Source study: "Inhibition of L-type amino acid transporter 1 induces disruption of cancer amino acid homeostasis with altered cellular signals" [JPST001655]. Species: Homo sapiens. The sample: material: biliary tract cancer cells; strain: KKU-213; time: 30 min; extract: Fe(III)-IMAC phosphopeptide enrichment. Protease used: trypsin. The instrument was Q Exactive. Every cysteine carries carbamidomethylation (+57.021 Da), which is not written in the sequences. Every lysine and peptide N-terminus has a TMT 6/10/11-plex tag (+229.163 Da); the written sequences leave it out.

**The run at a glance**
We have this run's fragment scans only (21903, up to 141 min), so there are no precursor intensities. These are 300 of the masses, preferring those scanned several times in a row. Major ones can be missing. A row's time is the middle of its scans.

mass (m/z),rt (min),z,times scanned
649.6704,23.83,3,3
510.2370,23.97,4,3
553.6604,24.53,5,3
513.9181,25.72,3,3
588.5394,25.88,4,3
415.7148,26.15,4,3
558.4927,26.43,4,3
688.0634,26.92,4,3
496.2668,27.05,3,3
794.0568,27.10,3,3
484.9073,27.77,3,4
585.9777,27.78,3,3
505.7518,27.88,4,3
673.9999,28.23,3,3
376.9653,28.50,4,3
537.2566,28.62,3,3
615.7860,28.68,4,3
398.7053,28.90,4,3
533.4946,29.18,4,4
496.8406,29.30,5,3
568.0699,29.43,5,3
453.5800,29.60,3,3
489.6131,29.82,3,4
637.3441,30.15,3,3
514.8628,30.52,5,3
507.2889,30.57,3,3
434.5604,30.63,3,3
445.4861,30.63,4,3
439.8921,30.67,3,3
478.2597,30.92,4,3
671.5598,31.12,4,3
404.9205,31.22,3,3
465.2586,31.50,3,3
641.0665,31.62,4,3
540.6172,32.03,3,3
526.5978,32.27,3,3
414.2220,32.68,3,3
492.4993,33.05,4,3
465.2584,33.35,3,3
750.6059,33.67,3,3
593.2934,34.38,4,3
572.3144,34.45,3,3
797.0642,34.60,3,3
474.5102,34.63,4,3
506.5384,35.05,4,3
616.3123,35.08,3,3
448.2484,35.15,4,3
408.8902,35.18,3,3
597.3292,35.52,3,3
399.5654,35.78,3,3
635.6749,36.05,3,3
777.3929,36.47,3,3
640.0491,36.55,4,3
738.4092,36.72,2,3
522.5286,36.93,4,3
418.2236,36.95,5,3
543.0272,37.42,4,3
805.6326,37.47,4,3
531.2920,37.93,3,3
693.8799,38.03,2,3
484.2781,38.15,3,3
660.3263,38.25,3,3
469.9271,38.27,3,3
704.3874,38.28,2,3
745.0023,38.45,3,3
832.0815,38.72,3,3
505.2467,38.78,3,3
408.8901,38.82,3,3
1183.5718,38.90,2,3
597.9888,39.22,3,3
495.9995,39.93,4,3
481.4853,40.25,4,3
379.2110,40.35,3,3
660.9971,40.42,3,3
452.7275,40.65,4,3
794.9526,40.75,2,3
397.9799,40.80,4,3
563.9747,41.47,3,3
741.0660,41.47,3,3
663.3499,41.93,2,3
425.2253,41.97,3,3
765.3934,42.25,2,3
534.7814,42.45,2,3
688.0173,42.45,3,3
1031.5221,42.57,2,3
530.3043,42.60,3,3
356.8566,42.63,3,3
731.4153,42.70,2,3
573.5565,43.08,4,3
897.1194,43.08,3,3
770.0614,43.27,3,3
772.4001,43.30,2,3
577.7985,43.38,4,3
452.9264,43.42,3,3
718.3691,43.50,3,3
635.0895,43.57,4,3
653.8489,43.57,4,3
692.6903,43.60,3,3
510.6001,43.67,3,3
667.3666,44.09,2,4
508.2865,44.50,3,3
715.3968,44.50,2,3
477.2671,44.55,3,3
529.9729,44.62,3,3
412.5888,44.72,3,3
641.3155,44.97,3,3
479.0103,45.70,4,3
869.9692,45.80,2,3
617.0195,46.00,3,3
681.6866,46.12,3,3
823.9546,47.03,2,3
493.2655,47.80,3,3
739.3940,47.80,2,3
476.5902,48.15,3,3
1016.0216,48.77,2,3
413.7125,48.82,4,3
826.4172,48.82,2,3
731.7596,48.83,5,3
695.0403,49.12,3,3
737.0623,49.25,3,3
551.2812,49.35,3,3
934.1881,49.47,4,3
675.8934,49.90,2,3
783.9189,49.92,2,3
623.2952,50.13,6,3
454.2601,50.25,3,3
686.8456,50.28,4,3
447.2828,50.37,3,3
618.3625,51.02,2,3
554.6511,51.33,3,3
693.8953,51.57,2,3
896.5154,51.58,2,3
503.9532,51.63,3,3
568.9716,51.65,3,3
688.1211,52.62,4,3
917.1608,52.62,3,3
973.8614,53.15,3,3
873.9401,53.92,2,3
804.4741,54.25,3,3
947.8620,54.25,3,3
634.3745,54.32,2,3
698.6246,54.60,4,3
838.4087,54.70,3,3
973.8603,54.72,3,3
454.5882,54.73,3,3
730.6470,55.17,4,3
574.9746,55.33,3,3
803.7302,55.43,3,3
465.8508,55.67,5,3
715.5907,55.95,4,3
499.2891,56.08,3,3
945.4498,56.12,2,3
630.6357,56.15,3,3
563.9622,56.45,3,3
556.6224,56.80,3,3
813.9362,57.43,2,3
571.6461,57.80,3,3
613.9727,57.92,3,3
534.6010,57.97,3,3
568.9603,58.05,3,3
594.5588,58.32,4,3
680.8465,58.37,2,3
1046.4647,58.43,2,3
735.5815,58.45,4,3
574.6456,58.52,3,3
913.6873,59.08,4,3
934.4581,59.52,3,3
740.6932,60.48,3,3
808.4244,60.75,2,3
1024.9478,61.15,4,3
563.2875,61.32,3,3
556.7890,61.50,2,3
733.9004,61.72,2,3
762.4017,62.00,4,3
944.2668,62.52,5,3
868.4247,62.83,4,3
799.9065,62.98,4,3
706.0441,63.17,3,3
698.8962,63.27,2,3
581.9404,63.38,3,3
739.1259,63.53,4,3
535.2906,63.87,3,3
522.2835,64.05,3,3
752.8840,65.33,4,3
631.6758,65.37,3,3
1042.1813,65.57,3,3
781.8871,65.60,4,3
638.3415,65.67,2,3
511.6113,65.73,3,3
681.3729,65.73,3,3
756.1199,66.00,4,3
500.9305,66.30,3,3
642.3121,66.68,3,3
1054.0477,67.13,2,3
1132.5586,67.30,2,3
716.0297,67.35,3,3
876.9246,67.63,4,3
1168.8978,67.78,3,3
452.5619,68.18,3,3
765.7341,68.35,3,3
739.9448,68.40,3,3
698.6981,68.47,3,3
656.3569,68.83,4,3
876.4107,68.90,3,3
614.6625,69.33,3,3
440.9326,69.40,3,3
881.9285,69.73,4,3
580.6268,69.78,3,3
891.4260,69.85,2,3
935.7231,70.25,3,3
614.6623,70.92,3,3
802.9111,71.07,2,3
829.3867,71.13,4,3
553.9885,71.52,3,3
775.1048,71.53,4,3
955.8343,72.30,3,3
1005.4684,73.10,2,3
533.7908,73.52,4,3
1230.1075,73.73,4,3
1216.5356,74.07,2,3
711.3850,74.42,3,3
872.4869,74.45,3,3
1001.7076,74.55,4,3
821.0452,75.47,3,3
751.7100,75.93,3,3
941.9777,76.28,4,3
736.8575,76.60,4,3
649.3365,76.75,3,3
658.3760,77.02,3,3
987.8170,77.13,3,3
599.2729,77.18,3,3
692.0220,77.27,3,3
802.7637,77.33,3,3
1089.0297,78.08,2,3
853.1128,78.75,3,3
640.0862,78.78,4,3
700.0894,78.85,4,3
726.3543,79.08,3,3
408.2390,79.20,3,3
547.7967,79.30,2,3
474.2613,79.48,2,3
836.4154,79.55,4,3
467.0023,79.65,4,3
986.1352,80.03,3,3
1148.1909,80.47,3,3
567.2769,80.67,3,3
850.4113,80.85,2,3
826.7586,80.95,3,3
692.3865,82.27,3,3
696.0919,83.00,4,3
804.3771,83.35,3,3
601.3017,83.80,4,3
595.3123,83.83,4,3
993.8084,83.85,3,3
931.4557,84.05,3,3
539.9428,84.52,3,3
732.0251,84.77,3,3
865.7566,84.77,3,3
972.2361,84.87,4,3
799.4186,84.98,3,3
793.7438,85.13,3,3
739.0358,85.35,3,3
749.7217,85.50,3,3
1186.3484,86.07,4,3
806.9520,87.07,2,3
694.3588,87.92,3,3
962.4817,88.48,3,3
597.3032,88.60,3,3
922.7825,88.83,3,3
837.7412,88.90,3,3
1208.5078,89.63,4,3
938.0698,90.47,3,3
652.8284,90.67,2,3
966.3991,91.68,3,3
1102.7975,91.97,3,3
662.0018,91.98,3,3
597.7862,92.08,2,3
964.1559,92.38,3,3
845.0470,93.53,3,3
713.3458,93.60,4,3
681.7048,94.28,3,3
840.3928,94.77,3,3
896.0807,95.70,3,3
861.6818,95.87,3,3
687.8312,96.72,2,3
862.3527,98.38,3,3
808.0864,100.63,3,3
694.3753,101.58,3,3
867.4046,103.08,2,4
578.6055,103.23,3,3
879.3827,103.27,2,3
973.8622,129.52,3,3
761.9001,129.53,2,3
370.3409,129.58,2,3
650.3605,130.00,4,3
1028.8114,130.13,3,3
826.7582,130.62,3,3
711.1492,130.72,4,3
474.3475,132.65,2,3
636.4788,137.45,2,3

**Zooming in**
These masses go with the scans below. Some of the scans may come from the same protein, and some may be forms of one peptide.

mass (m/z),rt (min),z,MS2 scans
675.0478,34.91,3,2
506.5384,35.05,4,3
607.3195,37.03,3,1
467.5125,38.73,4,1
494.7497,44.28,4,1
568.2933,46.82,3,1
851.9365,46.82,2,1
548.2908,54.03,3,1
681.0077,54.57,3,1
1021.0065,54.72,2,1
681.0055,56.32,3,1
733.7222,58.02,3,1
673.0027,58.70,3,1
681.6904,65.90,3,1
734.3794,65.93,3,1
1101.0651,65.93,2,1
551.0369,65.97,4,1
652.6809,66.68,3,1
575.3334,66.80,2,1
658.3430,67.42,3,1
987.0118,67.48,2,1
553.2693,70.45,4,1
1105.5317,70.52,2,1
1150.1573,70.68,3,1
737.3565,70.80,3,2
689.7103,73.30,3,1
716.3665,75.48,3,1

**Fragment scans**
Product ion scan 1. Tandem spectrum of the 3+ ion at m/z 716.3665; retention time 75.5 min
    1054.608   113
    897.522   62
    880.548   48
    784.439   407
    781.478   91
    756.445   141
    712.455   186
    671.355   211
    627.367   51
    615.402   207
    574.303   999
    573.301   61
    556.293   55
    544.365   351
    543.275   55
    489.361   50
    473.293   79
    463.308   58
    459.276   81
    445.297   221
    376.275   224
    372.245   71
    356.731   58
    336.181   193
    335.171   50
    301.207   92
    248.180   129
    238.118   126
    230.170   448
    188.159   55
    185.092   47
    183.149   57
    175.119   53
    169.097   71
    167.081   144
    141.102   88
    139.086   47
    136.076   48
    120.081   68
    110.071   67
Proposed sequence: AASDPLLSSVS[Phospho]PAVS[Phospho]K
Confidence: moderate, 65%
Also possible: AASDPLLSS[Phospho]VSPAVS[Phospho]K, very low, 15%; AASDPLLS[Phospho]SVSPAVS[Phospho]K, very low, 15%
Same sequence; the site is what is uncertain.
Protein: Transcription factor E3 (TFE3, P19532)
Fragment ions, taking the likeliest candidate: y1 376.28, y2 543.28, b1 301.21, b2 372.25, b3 459.28, b4 574.30, b5 671.36, b6 784.44, b7 897.52, y2-H3PO4 445.30, y3-H3PO4 544.37, y4-H3PO4 615.40, y5-H3PO4 712.46, y5-H3PO4^2 356.73, b4-H2O 556.29, a6 756.45, internal-PA-CO 141.10, internal-PA 169.10, whole tag 230.17

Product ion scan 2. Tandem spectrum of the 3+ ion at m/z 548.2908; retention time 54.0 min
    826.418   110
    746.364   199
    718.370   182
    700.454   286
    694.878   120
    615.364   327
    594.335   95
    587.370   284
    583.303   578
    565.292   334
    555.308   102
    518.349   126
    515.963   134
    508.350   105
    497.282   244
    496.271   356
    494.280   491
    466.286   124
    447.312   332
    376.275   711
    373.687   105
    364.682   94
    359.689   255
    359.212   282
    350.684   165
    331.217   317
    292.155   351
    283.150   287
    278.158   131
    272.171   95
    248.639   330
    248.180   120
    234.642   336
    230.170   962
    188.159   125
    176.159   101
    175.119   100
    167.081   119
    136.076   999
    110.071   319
Proposed sequence: EHSYVLS[Phospho]AAK
Confidence: very high, 99%
Also possible: none in contention
Protein: Isoform 2 of Zinc finger protein 185 (ZNF185, O15231-2) (or a close relative)
Fragment ions: y1 376.28, y2 447.31, y3 518.35, b1 359.21, b2 496.27, b2^2 248.64, b3 583.30, b3^2 292.16, b4 746.36, b4^2 373.69, y4-H3PO4 587.37, y5-H3PO4 700.45, b3-H2O 565.29, b3-H2O^2 283.15, b4-H2O^2 364.68, a1 331.22, a3 555.31, a4 718.37, immonium H 110.07, immonium Y 136.08, whole tag 230.17

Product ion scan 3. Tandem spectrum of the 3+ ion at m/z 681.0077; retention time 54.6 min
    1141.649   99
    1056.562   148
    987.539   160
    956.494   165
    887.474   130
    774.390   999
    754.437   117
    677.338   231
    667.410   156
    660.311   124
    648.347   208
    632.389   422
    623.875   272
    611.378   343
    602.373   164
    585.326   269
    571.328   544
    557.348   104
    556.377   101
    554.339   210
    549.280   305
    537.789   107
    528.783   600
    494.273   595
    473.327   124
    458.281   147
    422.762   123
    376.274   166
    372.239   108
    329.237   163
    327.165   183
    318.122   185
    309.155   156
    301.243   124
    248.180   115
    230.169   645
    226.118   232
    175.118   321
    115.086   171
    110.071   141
Proposed sequence: LRGQSTDS[Phospho]LPQTICR
Confidence: very high, 99%
Also possible: none in contention
Protein: FERM domain-containing protein 6 (FRMD6, Q96NE9)
Fragment ions: y1 175.12, y4 549.28, y5 677.34, y6 774.39, y7 887.47, b3 556.38, b7 987.54, b7^2 494.27, y2-NH3 318.12, y5-NH3 660.31, y8-H3PO4 956.49, b4-NH3 667.41, b5-NH3 754.44, b8-H3PO4 1056.56, b8-H3PO4^2 528.78, b9-H3PO4^2 585.33, p-H3PO4^3 648.35, internal-PQ 226.12, internal-PQT-H2O 309.16, internal-PQT 327.17, whole tag 230.17

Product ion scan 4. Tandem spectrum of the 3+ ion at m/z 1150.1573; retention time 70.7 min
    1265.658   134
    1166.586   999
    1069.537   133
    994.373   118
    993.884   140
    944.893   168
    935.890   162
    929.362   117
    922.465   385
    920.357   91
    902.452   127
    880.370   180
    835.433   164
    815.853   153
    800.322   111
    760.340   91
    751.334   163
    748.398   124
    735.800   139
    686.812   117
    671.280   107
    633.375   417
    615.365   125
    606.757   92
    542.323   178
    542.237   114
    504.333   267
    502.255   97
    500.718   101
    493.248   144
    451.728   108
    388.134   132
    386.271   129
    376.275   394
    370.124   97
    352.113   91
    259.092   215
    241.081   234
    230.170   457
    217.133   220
Proposed sequence: RSS[Phospho]TSGDT[Phospho]EEEEEEEVVPFSSDEQK
Confidence: low, 45%
Also possible: RS[Phospho]STSGDT[Phospho]EEEEEEEVVPFSSDEQK, very low, 25%; RSSTS[Phospho]GDT[Phospho]EEEEEEEVVPFSSDEQK, very low, 20%; RSST[Phospho]SGDT[Phospho]EEEEEEEVVPFSSDEQK, very low, 15%
Same sequence; the site is what is uncertain.
Protein: Isoform 2 of Zinc finger protein 185 (ZNF185, O15231-2) (or a close relative)
Fragment ions, taking the likeliest candidate: y1 376.28, y2 504.33, y3 633.38, y4 748.40, y5 835.43, y6 922.47, y7 1069.54, y8 1166.59, y9 1265.66, b1 386.27, b7^2 500.72, y3-H2O 615.37, b3-H3PO4 542.32, b7-H3PO4 902.45, b7-H3PO4^2 451.73, b8-H3PO4^2 542.24, b9-H3PO4^2 606.76, b10-H3PO4^2 671.28, b11-H3PO4^2 735.80, b12-H3PO4^2 800.32, b14-H3PO4^2 929.36, b15-H3PO4^2 993.88, internal-EE-H2O 241.08, internal-EE 259.09, internal-EEE-H2O 370.12, internal-EEE 388.13, whole tag 230.17

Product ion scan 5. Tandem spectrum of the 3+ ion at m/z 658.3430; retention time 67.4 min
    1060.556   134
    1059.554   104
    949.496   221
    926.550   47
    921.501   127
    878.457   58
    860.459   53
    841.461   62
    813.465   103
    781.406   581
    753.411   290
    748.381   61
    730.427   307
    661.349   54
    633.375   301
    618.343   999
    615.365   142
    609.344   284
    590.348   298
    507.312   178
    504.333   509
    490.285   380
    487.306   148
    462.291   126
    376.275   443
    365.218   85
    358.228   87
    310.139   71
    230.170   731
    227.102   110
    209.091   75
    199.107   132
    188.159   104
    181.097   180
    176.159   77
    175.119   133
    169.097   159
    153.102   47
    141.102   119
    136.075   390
Proposed sequence: PYQYPALT[Phospho]PEQK
Confidence: very high, 99%
Also possible: none in contention
Protein: Fructose-bisphosphate aldolase A (ALDOA, P04075)
Fragment ions: y1 376.28, y2 504.33, y3 633.38, y4 730.43, b2 490.29, b3 618.34, b4 781.41, b5 878.46, b6 949.50, y2-NH3 487.31, y3-H2O 615.37, y5-H3PO4 813.47, y6-H3PO4 926.55, a2 462.29, a3 590.35, a4 753.41, a6 921.50, internal-PA-CO 141.10, internal-PA 169.10, internal-PE-CO 199.11, internal-PE-H2O 209.09, internal-PE 227.10, immonium Y 136.08, whole tag 230.17

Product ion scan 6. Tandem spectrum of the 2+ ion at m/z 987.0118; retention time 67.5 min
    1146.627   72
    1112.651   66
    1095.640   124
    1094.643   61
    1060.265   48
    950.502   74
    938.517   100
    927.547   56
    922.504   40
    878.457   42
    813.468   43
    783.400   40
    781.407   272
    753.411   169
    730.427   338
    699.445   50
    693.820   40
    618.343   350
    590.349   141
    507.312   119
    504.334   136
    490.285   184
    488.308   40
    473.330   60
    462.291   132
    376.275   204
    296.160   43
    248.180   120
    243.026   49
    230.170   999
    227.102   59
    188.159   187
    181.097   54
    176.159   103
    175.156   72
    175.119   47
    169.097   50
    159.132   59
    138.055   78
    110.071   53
Same neutral mass as scan 5, at another charge and at about the same time. Shared peaks include that scan's b2, b3, b4, b5, y1, y2 and y4.
Proposed sequence: PYQYPALT[Phospho]PEQK
Confidence: very high, 99%
Also possible: none in contention
Protein: Fructose-bisphosphate aldolase A (ALDOA, P04075)
Fragment ions: y1 376.28, y2 504.33, y4 730.43, b2 490.29, b3 618.34, b4 781.41, b5 878.46, y5-H3PO4 813.47, y8-H3PO4 1094.64, a2 462.29, a3 590.35, a4 753.41, whole tag 230.17

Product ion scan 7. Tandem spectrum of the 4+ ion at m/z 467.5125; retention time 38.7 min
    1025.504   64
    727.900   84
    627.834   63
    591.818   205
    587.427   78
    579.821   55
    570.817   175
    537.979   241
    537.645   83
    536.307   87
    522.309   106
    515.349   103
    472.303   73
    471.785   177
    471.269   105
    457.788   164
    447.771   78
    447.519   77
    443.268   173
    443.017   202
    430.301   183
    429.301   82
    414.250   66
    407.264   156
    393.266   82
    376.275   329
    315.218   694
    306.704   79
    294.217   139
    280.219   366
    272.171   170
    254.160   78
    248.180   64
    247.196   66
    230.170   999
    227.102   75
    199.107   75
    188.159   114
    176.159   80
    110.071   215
Proposed sequence: KPEEES[Phospho]PRK
Confidence: very high, 99%
Also possible: none in contention
Protein: Nuclear autoantigenic sperm protein (NASP, P49321)
Fragment ions: y1 376.28, y3^2 315.22, b1 587.43, b1^2 294.22, b3^2 407.26, b4^2 471.79, b5^2 536.31, y2-NH3 515.35, y3-NH3^2 306.70, y5-H3PO4^2 414.25, y8-H3PO4^2 591.82, b6-H3PO4^2 570.82, p-H3PO4^4 443.02, whole tag 230.17, p-H3PO4^4+i 443.27

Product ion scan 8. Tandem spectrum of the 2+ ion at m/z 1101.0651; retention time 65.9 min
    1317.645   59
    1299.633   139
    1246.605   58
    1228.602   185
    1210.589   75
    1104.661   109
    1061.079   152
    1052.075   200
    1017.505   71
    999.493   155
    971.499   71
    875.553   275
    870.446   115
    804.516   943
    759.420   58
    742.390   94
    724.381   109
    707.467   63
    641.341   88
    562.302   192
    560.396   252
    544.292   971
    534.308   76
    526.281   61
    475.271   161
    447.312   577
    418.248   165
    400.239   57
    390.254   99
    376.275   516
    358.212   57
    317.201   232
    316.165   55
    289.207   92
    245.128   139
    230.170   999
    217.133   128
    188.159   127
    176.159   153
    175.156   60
Proposed sequence: STGSPT[Phospho]QETQAPFIAK
Confidence: moderate, 75%
Also possible: STGS[Phospho]PTQETQAPFIAK, very low, 15%
Same sequence; the site is what is uncertain.
Protein: Isoform 2 of Zinc finger protein 185 (ZNF185, O15231-2)
Fragment ions, taking the likeliest candidate: y1 376.28, y2 447.31, y3 560.40, y4 707.47, y5 804.52, y6 875.55, y8 1104.66, b1 317.20, b2 418.25, b3 475.27, b4 562.30, b2-H2O 400.24, b4-H2O 544.29, b5-H2O 641.34, b6-H3PO4 742.39, b7-H3PO4 870.45, b8-H3PO4 999.49, b10-H3PO4 1228.60, b11-H3PO4 1299.63, a1 289.21, a2 390.25, a4 534.31, p-H3PO4^2 1052.08, internal-PF-CO 217.13, internal-PF 245.13, internal-APF 316.17, internal-PFI 358.21, whole tag 230.17

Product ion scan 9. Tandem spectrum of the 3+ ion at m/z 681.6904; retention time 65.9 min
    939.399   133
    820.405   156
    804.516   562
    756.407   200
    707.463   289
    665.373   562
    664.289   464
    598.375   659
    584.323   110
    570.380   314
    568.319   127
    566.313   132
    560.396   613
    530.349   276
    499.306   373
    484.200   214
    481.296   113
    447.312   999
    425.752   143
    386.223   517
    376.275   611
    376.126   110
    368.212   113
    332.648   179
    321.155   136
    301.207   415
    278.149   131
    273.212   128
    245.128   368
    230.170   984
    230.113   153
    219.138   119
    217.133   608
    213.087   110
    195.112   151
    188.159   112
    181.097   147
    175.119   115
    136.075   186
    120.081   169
Proposed sequence: SS[Phospho]PTQETQAPFIAK
Confidence: high, 85%
Also possible: S[Phospho]SPTQETQAPFIAK, very low, 10%
Same sequence; the site is what is uncertain.
Protein: a variant or close relative of Isoform 2 of Zinc finger protein 185 (ZNF185, O15231-2)
Fragment ions, taking the likeliest candidate: y1 376.28, y2 447.31, y3 560.40, y4 707.46, y5 804.52, b2 484.20, b6 939.40, b2-H3PO4 386.22, b4-H3PO4 584.32, b4-H2O 664.29, immonium F 120.08, whole tag 230.17

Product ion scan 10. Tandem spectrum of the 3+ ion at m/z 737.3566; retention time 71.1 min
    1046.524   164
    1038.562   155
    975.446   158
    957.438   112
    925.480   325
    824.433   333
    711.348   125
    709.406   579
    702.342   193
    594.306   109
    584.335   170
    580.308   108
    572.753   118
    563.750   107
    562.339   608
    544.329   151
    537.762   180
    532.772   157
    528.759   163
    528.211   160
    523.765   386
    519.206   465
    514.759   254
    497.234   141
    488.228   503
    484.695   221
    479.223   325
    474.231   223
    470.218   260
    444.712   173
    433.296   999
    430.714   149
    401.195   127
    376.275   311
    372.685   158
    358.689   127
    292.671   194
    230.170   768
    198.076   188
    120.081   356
Proposed sequence: RES[Phospho]CGSSVLTDFEGK
Confidence: very high, 99%
Also possible: none in contention
Protein: Isoform 2 of Zinc finger protein 185 (ZNF185, O15231-2) (or a close relative)
Fragment ions: y1 376.28, y2 433.30, y3 562.34, y4 709.41, y5 824.43, y6 925.48, y7 1038.56, y3-H2O 544.33, b3-H3PO4 584.34, b3-H3PO4^2 292.67, b4-H3PO4^2 372.69, b5-H3PO4^2 401.20, b6-H3PO4^2 444.71, b6-H2O^2 484.70, b7-H3PO4 975.45, b7-H3PO4^2 488.23, b7-H2O^2 528.21, b8-H3PO4^2 537.76, b9-H3PO4^2 594.31, b11-H3PO4^2 702.34, immonium F 120.08, whole tag 230.17

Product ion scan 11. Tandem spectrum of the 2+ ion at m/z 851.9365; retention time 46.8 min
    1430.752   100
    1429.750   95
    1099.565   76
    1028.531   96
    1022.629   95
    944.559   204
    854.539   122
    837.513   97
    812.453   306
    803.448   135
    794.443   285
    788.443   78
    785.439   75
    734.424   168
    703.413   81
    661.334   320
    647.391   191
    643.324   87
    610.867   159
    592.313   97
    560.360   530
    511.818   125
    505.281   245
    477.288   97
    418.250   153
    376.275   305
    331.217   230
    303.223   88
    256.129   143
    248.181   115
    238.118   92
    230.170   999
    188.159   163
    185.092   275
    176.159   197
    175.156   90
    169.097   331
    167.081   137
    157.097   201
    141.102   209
Proposed sequence: TSSSS[Phospho]PLSSPSK
Confidence: very high, 98%
Also possible: none in contention
Protein: Testis-expressed protein 2 (TEX2, Q8IWB9)
Fragment ions: y1 376.28, y3 560.36, y4 647.39, y5 734.42, y7 944.56, b1 331.22, b2 418.25, b3 505.28, b4 592.31, b5-H3PO4 661.33, a1 303.22, a3 477.29, whole tag 230.17

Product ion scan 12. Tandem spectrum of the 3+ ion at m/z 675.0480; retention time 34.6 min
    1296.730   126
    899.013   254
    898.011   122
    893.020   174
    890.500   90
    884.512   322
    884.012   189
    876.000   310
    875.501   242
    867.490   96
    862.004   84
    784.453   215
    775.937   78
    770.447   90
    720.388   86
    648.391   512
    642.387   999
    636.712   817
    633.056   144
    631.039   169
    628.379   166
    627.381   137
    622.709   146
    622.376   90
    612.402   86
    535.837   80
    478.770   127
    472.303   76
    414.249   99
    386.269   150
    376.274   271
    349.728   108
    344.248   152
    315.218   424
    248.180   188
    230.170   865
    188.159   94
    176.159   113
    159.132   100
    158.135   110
Proposed sequence: RKPEEES[Phospho]PRK
Confidence: very high, 99%
Also possible: none in contention
Protein: Nuclear autoantigenic sperm protein (NASP, P49321)
Fragment ions: y1 376.27, y3^2 315.22, b1 386.27, y3-NH3 612.40, y4-H3PO4^2 349.73, y5-H3PO4^2 414.25, y6-H3PO4^2 478.77, y9-H3PO4^2 770.45, b7-H3PO4 1296.73, p-H3PO4^3 642.39, whole tag 230.17

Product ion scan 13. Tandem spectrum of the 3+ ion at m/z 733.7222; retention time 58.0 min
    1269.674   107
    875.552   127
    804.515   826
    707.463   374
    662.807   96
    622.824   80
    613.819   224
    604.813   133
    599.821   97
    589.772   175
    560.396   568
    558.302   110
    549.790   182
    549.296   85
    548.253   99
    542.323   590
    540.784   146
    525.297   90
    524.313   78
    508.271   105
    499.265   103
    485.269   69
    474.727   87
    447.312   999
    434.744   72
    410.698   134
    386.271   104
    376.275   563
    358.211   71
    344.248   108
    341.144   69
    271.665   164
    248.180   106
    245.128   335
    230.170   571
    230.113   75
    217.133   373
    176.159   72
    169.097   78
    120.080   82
Relative to scan 9, this peptide measures about 156.10 Da heavier. The peaks in common include that scan's y1, y2, y3, y4 and y5.
Proposed sequence: RSS[Phospho]PTQETQAPFIAK
Confidence: high, 85%
Also possible: RS[Phospho]SPTQETQAPFIAK, very low, 15%
Same sequence; the site is what is uncertain.
Protein: a variant or close relative of Isoform 2 of Zinc finger protein 185 (ZNF185, O15231-2)
Fragment ions, taking the likeliest candidate: y1 376.28, y2 447.31, y3 560.40, y4 707.46, y5 804.52, y6 875.55, b1 386.27, b7^2 548.25, b9^2 662.81, b3-H3PO4 542.32, b3-H3PO4^2 271.67, b5-H2O^2 410.70, b6-H3PO4^2 434.74, b6-H2O^2 474.73, b7-H3PO4^2 499.27, b8-H3PO4^2 549.79, b8-H2O^2 589.77, b9-H3PO4^2 613.82, internal-AP 169.10, internal-PF-CO 217.13, internal-TQ 230.11, internal-PF 245.13, internal-PFI 358.21, immonium F 120.08, whole tag 230.17

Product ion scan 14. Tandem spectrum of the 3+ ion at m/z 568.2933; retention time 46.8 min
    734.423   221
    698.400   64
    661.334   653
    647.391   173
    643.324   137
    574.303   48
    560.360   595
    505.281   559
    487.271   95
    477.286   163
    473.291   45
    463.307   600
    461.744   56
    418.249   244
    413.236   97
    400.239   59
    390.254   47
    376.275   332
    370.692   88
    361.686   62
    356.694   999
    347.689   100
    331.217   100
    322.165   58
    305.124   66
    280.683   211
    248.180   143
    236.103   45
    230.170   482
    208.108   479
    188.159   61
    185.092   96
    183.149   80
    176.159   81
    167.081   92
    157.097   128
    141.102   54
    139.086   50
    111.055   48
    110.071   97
The same neutral mass as scan 11, in a different charge state and at about the same time. Shared peaks include scan 11's b1, b2, b3, y1, y3, y4 and y5.
Proposed sequence: TSSSS[Phospho]PLSSPSK
Confidence: moderate, 80%
Also possible: TSSS[Phospho]SPLSSPSK, very low, 15%
Same sequence; the site is what is uncertain.
Protein: Testis-expressed protein 2 (TEX2, Q8IWB9)
Fragment ions, taking the likeliest candidate: y1 376.28, y2 463.31, y3 560.36, y3^2 280.68, y4 647.39, y5 734.42, b1 331.22, b2 418.25, b3 505.28, b2-H2O 400.24, b3-H2O 487.27, b4-H2O 574.30, b5-H3PO4 661.33, a2 390.25, a3 477.29, internal-SP-CO 157.10, internal-SP-H2O 167.08, internal-SP 185.09, whole tag 230.17

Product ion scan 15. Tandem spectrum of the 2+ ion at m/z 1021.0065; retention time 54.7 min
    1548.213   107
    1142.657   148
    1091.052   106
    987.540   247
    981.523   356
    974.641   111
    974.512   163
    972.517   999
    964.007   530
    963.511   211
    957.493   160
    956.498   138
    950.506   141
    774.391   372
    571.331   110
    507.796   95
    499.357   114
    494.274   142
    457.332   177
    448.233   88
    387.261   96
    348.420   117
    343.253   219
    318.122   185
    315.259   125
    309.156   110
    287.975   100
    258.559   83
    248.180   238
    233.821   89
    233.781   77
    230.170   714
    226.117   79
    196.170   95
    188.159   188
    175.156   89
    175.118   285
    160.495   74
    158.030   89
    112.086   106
The same neutral mass as scan 3, at another charge and at about the same time. Shared peaks include that scan's b7, b7^2, y1 and y6.
Proposed sequence: LRGQSTDS[Phospho]LPQTICR
Confidence: high, 90%
Also possible: none in contention
Protein: FERM domain-containing protein 6 (FRMD6, Q96NE9)
Fragment ions: y1 175.12, y3 448.23, y6 774.39, b1 343.25, b2 499.36, b7 987.54, b7^2 494.27, y2-NH3 318.12, y8-H3PO4 956.50, a1 315.26, immonium R-NH3 112.09, whole tag 230.17, y8-H3PO4+i 957.49

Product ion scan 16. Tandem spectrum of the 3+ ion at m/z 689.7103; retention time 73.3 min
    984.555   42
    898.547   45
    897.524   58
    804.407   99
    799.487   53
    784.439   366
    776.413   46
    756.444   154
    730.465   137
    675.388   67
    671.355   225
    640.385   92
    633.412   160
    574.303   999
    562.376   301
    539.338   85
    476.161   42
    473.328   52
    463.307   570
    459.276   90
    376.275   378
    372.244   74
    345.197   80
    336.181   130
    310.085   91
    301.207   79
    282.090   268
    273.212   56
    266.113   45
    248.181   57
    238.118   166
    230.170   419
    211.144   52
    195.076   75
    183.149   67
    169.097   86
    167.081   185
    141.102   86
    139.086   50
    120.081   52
Proposed sequence: AASDPLLSSVS[Phospho]PAVSK
Confidence: high, 95%
Also possible: none in contention
Protein: Transcription factor E3 (TFE3, P19532)
Fragment ions: y1 376.28, y2 463.31, y3 562.38, y4 633.41, y5 730.47, b1 301.21, b2 372.24, b3 459.28, b4 574.30, b5 671.36, b6 784.44, b7 897.52, b8 984.56, y6-H3PO4 799.49, y7-H3PO4 898.55, a1 273.21, a6 756.44, internal-PA-CO 141.10, internal-PA 169.10, internal-PL-CO 183.15, internal-PL 211.14, whole tag 230.17

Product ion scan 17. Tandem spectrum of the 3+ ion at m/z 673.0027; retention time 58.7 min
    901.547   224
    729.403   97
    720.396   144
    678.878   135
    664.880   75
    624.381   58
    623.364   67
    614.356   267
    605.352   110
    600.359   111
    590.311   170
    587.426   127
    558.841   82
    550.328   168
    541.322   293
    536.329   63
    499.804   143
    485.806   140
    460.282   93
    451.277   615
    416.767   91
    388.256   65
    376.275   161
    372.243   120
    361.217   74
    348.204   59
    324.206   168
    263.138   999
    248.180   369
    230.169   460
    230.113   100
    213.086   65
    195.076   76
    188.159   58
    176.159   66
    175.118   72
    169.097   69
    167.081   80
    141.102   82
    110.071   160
Proposed sequence: KSTGS[Phospho]PTQETQAPF
Confidence: very high, 99%
Also possible: none in contention
Protein: Isoform 2 of Zinc finger protein 185 (ZNF185, O15231-2)
Fragment ions: y2 263.14, b1 587.43, b3^2 388.26, b4^2 416.77, b5-H3PO4 901.55, b5-H3PO4^2 451.28, b6-H3PO4^2 499.80, b7-H3PO4^2 550.33, b7-H2O^2 590.31, b8-H3PO4^2 614.36, b9-H3PO4^2 678.88, b10-H3PO4^2 729.40, internal-AP-CO 141.10, internal-AP 169.10, internal-TQ 230.11, whole tag 230.17

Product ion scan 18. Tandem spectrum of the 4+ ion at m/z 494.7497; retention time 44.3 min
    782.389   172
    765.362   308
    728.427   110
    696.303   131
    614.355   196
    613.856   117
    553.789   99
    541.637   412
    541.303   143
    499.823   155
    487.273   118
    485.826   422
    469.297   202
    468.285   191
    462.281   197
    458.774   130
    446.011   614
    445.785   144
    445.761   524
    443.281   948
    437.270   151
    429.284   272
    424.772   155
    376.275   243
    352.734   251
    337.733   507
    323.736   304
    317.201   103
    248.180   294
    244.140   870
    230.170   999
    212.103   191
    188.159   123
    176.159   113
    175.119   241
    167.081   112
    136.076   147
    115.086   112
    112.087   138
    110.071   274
Proposed sequence: SKPNLPS[Phospho]ESRS[Phospho]R
Confidence: moderate, 70%
Also possible: SKPNLPS[Phospho]ES[Phospho]RSR, very low, 20%; SKPNLPSES[Phospho]RS[Phospho]R, very low, 10%
Same sequence; the site is what is uncertain.
Protein: Serine/arginine-rich splicing factor 4 (SRSF4, Q08170)
Fragment ions, taking the likeliest candidate: y1 175.12, b1 317.20, b2^2 337.73, b4^2 443.28, b5^2 499.82, y2-H3PO4 244.14, y4-H3PO4 487.27, immonium R-NH3 112.09, whole tag 230.17

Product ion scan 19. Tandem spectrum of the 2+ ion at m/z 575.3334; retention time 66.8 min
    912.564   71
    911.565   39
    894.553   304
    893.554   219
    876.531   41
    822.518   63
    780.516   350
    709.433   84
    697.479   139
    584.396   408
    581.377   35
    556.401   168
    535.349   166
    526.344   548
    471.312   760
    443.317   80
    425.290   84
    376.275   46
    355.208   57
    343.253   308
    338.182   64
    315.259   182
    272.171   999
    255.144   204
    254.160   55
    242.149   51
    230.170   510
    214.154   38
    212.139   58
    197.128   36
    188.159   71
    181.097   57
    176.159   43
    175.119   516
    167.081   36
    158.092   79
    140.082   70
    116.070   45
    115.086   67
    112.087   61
Proposed sequence: LQILT[Phospho]PR
Confidence: very high, 99%
Also possible: none in contention
Protein: Isoform 2 of Zinc finger protein 185 (ZNF185, O15231-2) (or a close relative)
Fragment ions: y1 175.12, y2 272.17, b1 343.25, b2 471.31, b3 584.40, b4 697.48, y1-NH3 158.09, y2-H2O 254.16, y2-NH3 255.14, y3-H3PO4 355.21, y5-H3PO4 581.38, y6-H3PO4 709.43, b5-H3PO4 780.52, a1 315.26, a2 443.32, a3 556.40, p-H3PO4^2 526.34, internal-QI-CO 214.15, internal-QI 242.15, immonium R-NH3 112.09, whole tag 230.17

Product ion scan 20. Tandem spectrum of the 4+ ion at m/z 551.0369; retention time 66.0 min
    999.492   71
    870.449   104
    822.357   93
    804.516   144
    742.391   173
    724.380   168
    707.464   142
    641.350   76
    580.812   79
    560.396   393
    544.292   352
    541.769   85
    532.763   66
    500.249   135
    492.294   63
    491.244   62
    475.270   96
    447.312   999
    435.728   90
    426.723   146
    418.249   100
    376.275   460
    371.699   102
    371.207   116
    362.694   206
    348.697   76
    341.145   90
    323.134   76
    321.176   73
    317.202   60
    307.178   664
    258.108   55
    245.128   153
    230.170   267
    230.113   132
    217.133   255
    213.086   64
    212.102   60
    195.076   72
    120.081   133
Proposed sequence: STGS[Phospho]PTQETQAPFIAK
Confidence: very high, 99%
Also possible: none in contention
Protein: Isoform 2 of Zinc finger protein 185 (ZNF185, O15231-2)
Fragment ions: y1 376.28, y2 447.31, y3 560.40, y4 707.46, y5 804.52, b1 317.20, b2 418.25, b3 475.27, b4-H3PO4 544.29, b5-H3PO4 641.35, b6-H3PO4 742.39, b6-H2O 822.36, b7-H3PO4 870.45, b8-H3PO4 999.49, internal-TQ-H2O 212.10, internal-PF-CO 217.13, internal-TQ 230.11, internal-PF 245.13, internal-QE 258.11, immonium F 120.08, whole tag 230.17

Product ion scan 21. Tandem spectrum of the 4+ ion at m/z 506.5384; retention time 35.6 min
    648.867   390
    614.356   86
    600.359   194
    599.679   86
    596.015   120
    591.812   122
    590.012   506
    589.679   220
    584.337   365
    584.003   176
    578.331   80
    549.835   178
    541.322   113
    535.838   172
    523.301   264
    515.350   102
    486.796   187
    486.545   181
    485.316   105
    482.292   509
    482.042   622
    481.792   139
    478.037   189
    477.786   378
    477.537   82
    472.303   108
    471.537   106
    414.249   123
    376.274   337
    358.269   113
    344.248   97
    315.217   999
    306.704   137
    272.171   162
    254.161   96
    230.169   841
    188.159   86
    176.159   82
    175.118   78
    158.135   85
Against scan 7, the neutral mass is about 156.10 Da heavier. The peaks in common include that scan's y1 and y3^2. Moved by the same mass, divided by the ion's charge: that scan's b3^2 to 485.32 (b4^2 here), b4^2 to 549.84 (b5^2 here), b5^2 to 614.36 (b6^2 here).
Proposed sequence: RKPEEES[Phospho]PRK
Confidence: very high, 99%
Also possible: none in contention
Protein: Nuclear autoantigenic sperm protein (NASP, P49321)
Fragment ions: y1 376.27, y3^2 315.22, b4^2 485.32, b5^2 549.84, b6^2 614.36, y2-NH3 515.35, y3-NH3^2 306.70, y5-H3PO4^2 414.25, y8-H3PO4^2 591.81, b5-NH3^2 541.32, b7-H3PO4^2 648.87, p-H3PO4^4 482.04, whole tag 230.17, p-H3PO4^4+i 482.29

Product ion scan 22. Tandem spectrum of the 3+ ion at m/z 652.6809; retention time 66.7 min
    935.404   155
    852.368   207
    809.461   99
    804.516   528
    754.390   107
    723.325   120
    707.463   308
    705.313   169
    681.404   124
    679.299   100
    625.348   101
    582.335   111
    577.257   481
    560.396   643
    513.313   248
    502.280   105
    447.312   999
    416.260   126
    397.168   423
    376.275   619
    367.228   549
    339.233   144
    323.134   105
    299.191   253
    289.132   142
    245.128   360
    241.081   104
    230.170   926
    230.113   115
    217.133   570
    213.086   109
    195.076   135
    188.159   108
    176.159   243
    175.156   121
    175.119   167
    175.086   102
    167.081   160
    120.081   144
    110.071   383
Against scan 9, this peptide measures about 87.03 Da lighter. Recurring here: scan 9's y1, y2, y3, y4 and y5. Shifted by that mass: that scan's b2 to 397.17 (b1 here), b6 to 852.37 (b5 here).
Proposed sequence: S[Phospho]PTQETQAPFIAK
Confidence: very high, 99%
Also possible: none in contention
Protein: Isoform 2 of Zinc finger protein 185 (ZNF185, O15231-2) (or a close relative)
Fragment ions: y1 376.28, y2 447.31, y3 560.40, y4 707.46, y5 804.52, b1 397.17, b4 723.33, b5 852.37, b3-H2O 577.26, b4-H3PO4 625.35, b4-H2O 705.31, b5-H3PO4 754.39, b6-H2O 935.40, internal-PF-CO 217.13, internal-TQ 230.11, internal-PF 245.13, immonium F 120.08, whole tag 230.17

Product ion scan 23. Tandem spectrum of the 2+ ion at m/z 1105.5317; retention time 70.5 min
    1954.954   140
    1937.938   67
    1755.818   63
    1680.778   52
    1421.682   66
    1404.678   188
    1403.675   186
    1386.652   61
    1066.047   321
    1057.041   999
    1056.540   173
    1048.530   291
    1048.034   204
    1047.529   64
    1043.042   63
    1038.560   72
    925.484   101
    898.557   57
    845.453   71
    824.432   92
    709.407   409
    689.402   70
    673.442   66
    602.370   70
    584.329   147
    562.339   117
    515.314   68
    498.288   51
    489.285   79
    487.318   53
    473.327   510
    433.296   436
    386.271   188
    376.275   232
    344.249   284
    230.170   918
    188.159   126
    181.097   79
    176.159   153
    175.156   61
Proposed sequence: RES[Phospho]CGSSVLTDFEGK
Confidence: low, 50%
Also possible: RESCGS[Phospho]SVLTDFEGK, very low, 25%; RESCGSS[Phospho]VLTDFEGK, very low, 25%
Same sequence; the site is what is uncertain.
Protein: Isoform 2 of Zinc finger protein 185 (ZNF185, O15231-2) (or a close relative)
Fragment ions, taking the likeliest candidate: y1 376.28, y2 433.30, y3 562.34, y4 709.41, y5 824.43, y6 925.48, y7 1038.56, b1 386.27, b2 515.31, b2-NH3 498.29, b3-H3PO4 584.33, b11-H3PO4 1403.68, a2 487.32, p-H3PO4^2 1056.54, whole tag 230.17, b11-H3PO4+i 1404.68

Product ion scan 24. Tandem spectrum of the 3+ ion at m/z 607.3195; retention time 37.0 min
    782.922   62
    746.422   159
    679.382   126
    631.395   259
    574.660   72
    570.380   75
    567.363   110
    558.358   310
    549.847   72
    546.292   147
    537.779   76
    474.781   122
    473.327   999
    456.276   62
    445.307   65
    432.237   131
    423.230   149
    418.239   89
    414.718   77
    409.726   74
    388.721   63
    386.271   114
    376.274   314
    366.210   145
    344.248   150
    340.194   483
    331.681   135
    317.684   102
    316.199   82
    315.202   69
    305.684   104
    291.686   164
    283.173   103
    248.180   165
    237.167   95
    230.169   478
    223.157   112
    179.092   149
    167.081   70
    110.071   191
Proposed sequence: RSHS[Phospho]PSIDGTPK
Confidence: very high, 99%
Also possible: none in contention
Protein: Poly(A) polymerase gamma (PAPOLG, Q9BWT3)
Fragment ions: y1 376.27, y2 473.33, y2^2 237.17, y4 631.40, y4^2 316.20, y5 746.42, b1 386.27, b3^2 305.68, b2-NH3 456.28, b4-H3PO4 679.38, b4-H3PO4^2 340.19, b5-H3PO4^2 388.72, b6-H3PO4^2 432.24, b8-H3PO4^2 546.29, a2 445.31, p-H3PO4^3 574.66, immonium H 110.07, whole tag 230.17

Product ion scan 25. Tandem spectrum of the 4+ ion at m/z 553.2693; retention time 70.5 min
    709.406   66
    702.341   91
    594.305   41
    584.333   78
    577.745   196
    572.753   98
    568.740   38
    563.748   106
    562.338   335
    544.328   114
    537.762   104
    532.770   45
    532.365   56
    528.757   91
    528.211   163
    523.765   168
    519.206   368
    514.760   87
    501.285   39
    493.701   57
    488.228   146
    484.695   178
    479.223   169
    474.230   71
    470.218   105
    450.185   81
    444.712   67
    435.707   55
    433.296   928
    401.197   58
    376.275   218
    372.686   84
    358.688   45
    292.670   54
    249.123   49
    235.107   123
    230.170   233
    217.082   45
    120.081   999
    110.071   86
Same neutral mass as scan 10, at another charge. Shared peaks include that scan's y1, y2, y3 and y4.
Proposed sequence: RES[Phospho]CGSSVLTDFEGK
Confidence: very high, 99%
Also possible: none in contention
Protein: Isoform 2 of Zinc finger protein 185 (ZNF185, O15231-2) (or a close relative)
Fragment ions: y1 376.28, y2 433.30, y3 562.34, y4 709.41, b5^2 450.19, b6^2 493.70, y3-H2O 544.33, b3-H3PO4 584.33, b3-H3PO4^2 292.67, b4-H3PO4^2 372.69, b5-H3PO4^2 401.20, b6-H3PO4^2 444.71, b6-H2O^2 484.70, b7-H3PO4^2 488.23, b7-H2O^2 528.21, b8-H3PO4^2 537.76, b8-H2O^2 577.75, b9-H3PO4^2 594.31, b11-H3PO4^2 702.34, internal-TD 217.08, immonium F 120.08, whole tag 230.17

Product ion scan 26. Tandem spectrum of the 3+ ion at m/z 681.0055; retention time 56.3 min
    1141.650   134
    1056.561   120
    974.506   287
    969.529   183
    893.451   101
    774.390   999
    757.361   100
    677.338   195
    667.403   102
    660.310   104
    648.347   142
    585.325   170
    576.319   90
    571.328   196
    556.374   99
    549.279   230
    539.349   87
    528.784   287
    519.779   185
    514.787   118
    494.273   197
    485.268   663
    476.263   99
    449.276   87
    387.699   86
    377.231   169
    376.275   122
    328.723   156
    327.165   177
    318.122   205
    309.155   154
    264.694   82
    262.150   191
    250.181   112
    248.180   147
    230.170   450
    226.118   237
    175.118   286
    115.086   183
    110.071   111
The same precursor as scan 3, but 2 min later. A modification may sit on another residue here, which would move the fragments between the two sites. Shared peaks include that scan's b3, y1, y4, y5 and y6.
Proposed sequence: LRGQS[Phospho]TDSLPQTICR
Confidence: high, 95%
Also possible: LRGQST[Phospho]DSLPQTICR, very low, 5%
Same sequence; the site is what is uncertain.
Protein: FERM domain-containing protein 6 (FRMD6, Q96NE9)
Fragment ions, taking the likeliest candidate: y1 175.12, y4 549.28, y5 677.34, y6 774.39, y6^2 387.70, y8 974.51, b2^2 250.18, b3 556.37, y2-NH3 318.12, y5-NH3 660.31, y6-NH3 757.36, b3-NH3 539.35, b4-NH3 667.40, b5-H3PO4^2 377.23, b7-H3PO4 969.53, b7-H3PO4^2 485.27, b8-H3PO4 1056.56, b8-H3PO4^2 528.78, b9-H3PO4^2 585.33, p-H3PO4^3 648.35, internal-PQ 226.12, internal-PQT-H2O 309.16, internal-PQT 327.17, whole tag 230.17

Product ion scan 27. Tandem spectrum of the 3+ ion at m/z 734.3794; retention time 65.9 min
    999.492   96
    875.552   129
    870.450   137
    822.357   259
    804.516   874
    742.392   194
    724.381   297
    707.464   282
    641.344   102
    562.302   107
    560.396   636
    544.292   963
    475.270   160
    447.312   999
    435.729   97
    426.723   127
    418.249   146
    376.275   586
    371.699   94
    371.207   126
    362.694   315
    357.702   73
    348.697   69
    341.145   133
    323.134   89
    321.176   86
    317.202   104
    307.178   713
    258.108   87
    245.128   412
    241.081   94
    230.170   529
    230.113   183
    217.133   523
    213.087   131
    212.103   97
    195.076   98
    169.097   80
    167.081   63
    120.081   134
Same neutral mass as scan 20, at another charge and at about the same time. Shared peaks include scan 20's b1, b2, b3, y1, y2, y3, y4 and y5.
Proposed sequence: STGS[Phospho]PTQETQAPFIAK
Confidence: high, 95%
Also possible: STGSPT[Phospho]QETQAPFIAK, very low, 5%
Same sequence; the site is what is uncertain.
Protein: Isoform 2 of Zinc finger protein 185 (ZNF185, O15231-2)
Fragment ions, taking the likeliest candidate: y1 376.28, y2 447.31, y3 560.40, y4 707.46, y5 804.52, y6 875.55, b1 317.20, b2 418.25, b3 475.27, b4-H3PO4 544.29, b5-H3PO4 641.34, b6-H3PO4 742.39, b6-H2O 822.36, b7-H3PO4 870.45, b8-H3PO4 999.49, internal-AP 169.10, internal-TQ-H2O 212.10, internal-PF-CO 217.13, internal-TQ 230.11, internal-PF 245.13, internal-QE 258.11, immonium F 120.08, whole tag 230.17

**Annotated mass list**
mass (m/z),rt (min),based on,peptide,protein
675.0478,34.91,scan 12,RKPEEES[Phospho]PRK,NASP
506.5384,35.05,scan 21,RKPEEES[Phospho]PRK,NASP
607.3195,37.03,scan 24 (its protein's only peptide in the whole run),RSHS[Phospho]PSIDGTPK,PAPOLG (rests on one peptide)
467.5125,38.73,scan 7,KPEEES[Phospho]PRK,NASP
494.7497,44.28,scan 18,SKPNLPS[Phospho]ESRS[Phospho]R (site uncertain),SRSF4
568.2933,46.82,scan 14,TSSSS[Phospho]PLSSPSK (site uncertain),TEX2
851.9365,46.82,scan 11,TSSSS[Phospho]PLSSPSK,TEX2
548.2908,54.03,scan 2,EHSYVLS[Phospho]AAK,ZNF185 (or a close relative)
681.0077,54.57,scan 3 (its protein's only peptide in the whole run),LRGQSTDS[Phospho]LPQTICR,FRMD6 (rests on one peptide)
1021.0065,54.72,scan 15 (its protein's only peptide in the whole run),LRGQSTDS[Phospho]LPQTICR,FRMD6 (rests on one peptide)
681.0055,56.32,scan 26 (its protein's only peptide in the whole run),LRGQS[Phospho]TDSLPQTICR (site uncertain),FRMD6 (rests on one peptide)
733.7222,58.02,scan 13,RSS[Phospho]PTQETQAPFIAK (site uncertain),a variant or close relative of ZNF185
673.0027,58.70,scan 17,KSTGS[Phospho]PTQETQAPF,ZNF185
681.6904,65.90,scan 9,SS[Phospho]PTQETQAPFIAK (site uncertain),a variant or close relative of ZNF185
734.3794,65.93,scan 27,STGS[Phospho]PTQETQAPFIAK (site uncertain),ZNF185
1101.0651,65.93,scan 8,STGSPT[Phospho]QETQAPFIAK (site uncertain),ZNF185
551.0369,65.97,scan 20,STGS[Phospho]PTQETQAPFIAK,ZNF185
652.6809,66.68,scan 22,S[Phospho]PTQETQAPFIAK,ZNF185 (or a close relative)
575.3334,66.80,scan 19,LQILT[Phospho]PR,ZNF185 (or a close relative)
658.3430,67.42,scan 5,PYQYPALT[Phospho]PEQK,ALDOA
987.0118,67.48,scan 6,PYQYPALT[Phospho]PEQK,ALDOA
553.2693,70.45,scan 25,RES[Phospho]CGSSVLTDFEGK,ZNF185 (or a close relative)
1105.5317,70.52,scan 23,RES[Phospho]CGSSVLTDFEGK (site uncertain),ZNF185 (or a close relative)
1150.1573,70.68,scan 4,RSS[Phospho]TSGDT[Phospho]EEEEEEEVVPFSSDEQK (site uncertain),ZNF185 (or a close relative)
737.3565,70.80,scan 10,RES[Phospho]CGSSVLTDFEGK,ZNF185 (or a close relative)
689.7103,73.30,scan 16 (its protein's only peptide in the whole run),AASDPLLSSVS[Phospho]PAVSK,TFE3 (rests on one peptide)
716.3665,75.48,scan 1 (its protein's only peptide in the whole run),AASDPLLSSVS[Phospho]PAVS[Phospho]K (site uncertain),TFE3 (rests on one peptide)

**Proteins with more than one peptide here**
- Scans 2, 4, 8, 9, 10, 13, 17, 19, 20, 22, 23, 25 and 27: 9 peptides of Isoform 2 of Zinc finger protein 185 (ZNF185, O15231-2) or of its close relatives.
- Scans 7, 12 and 21: 2 peptides of Nuclear autoantigenic sperm protein (NASP, P49321). These scans cover residues 720-729 of its 788 residues.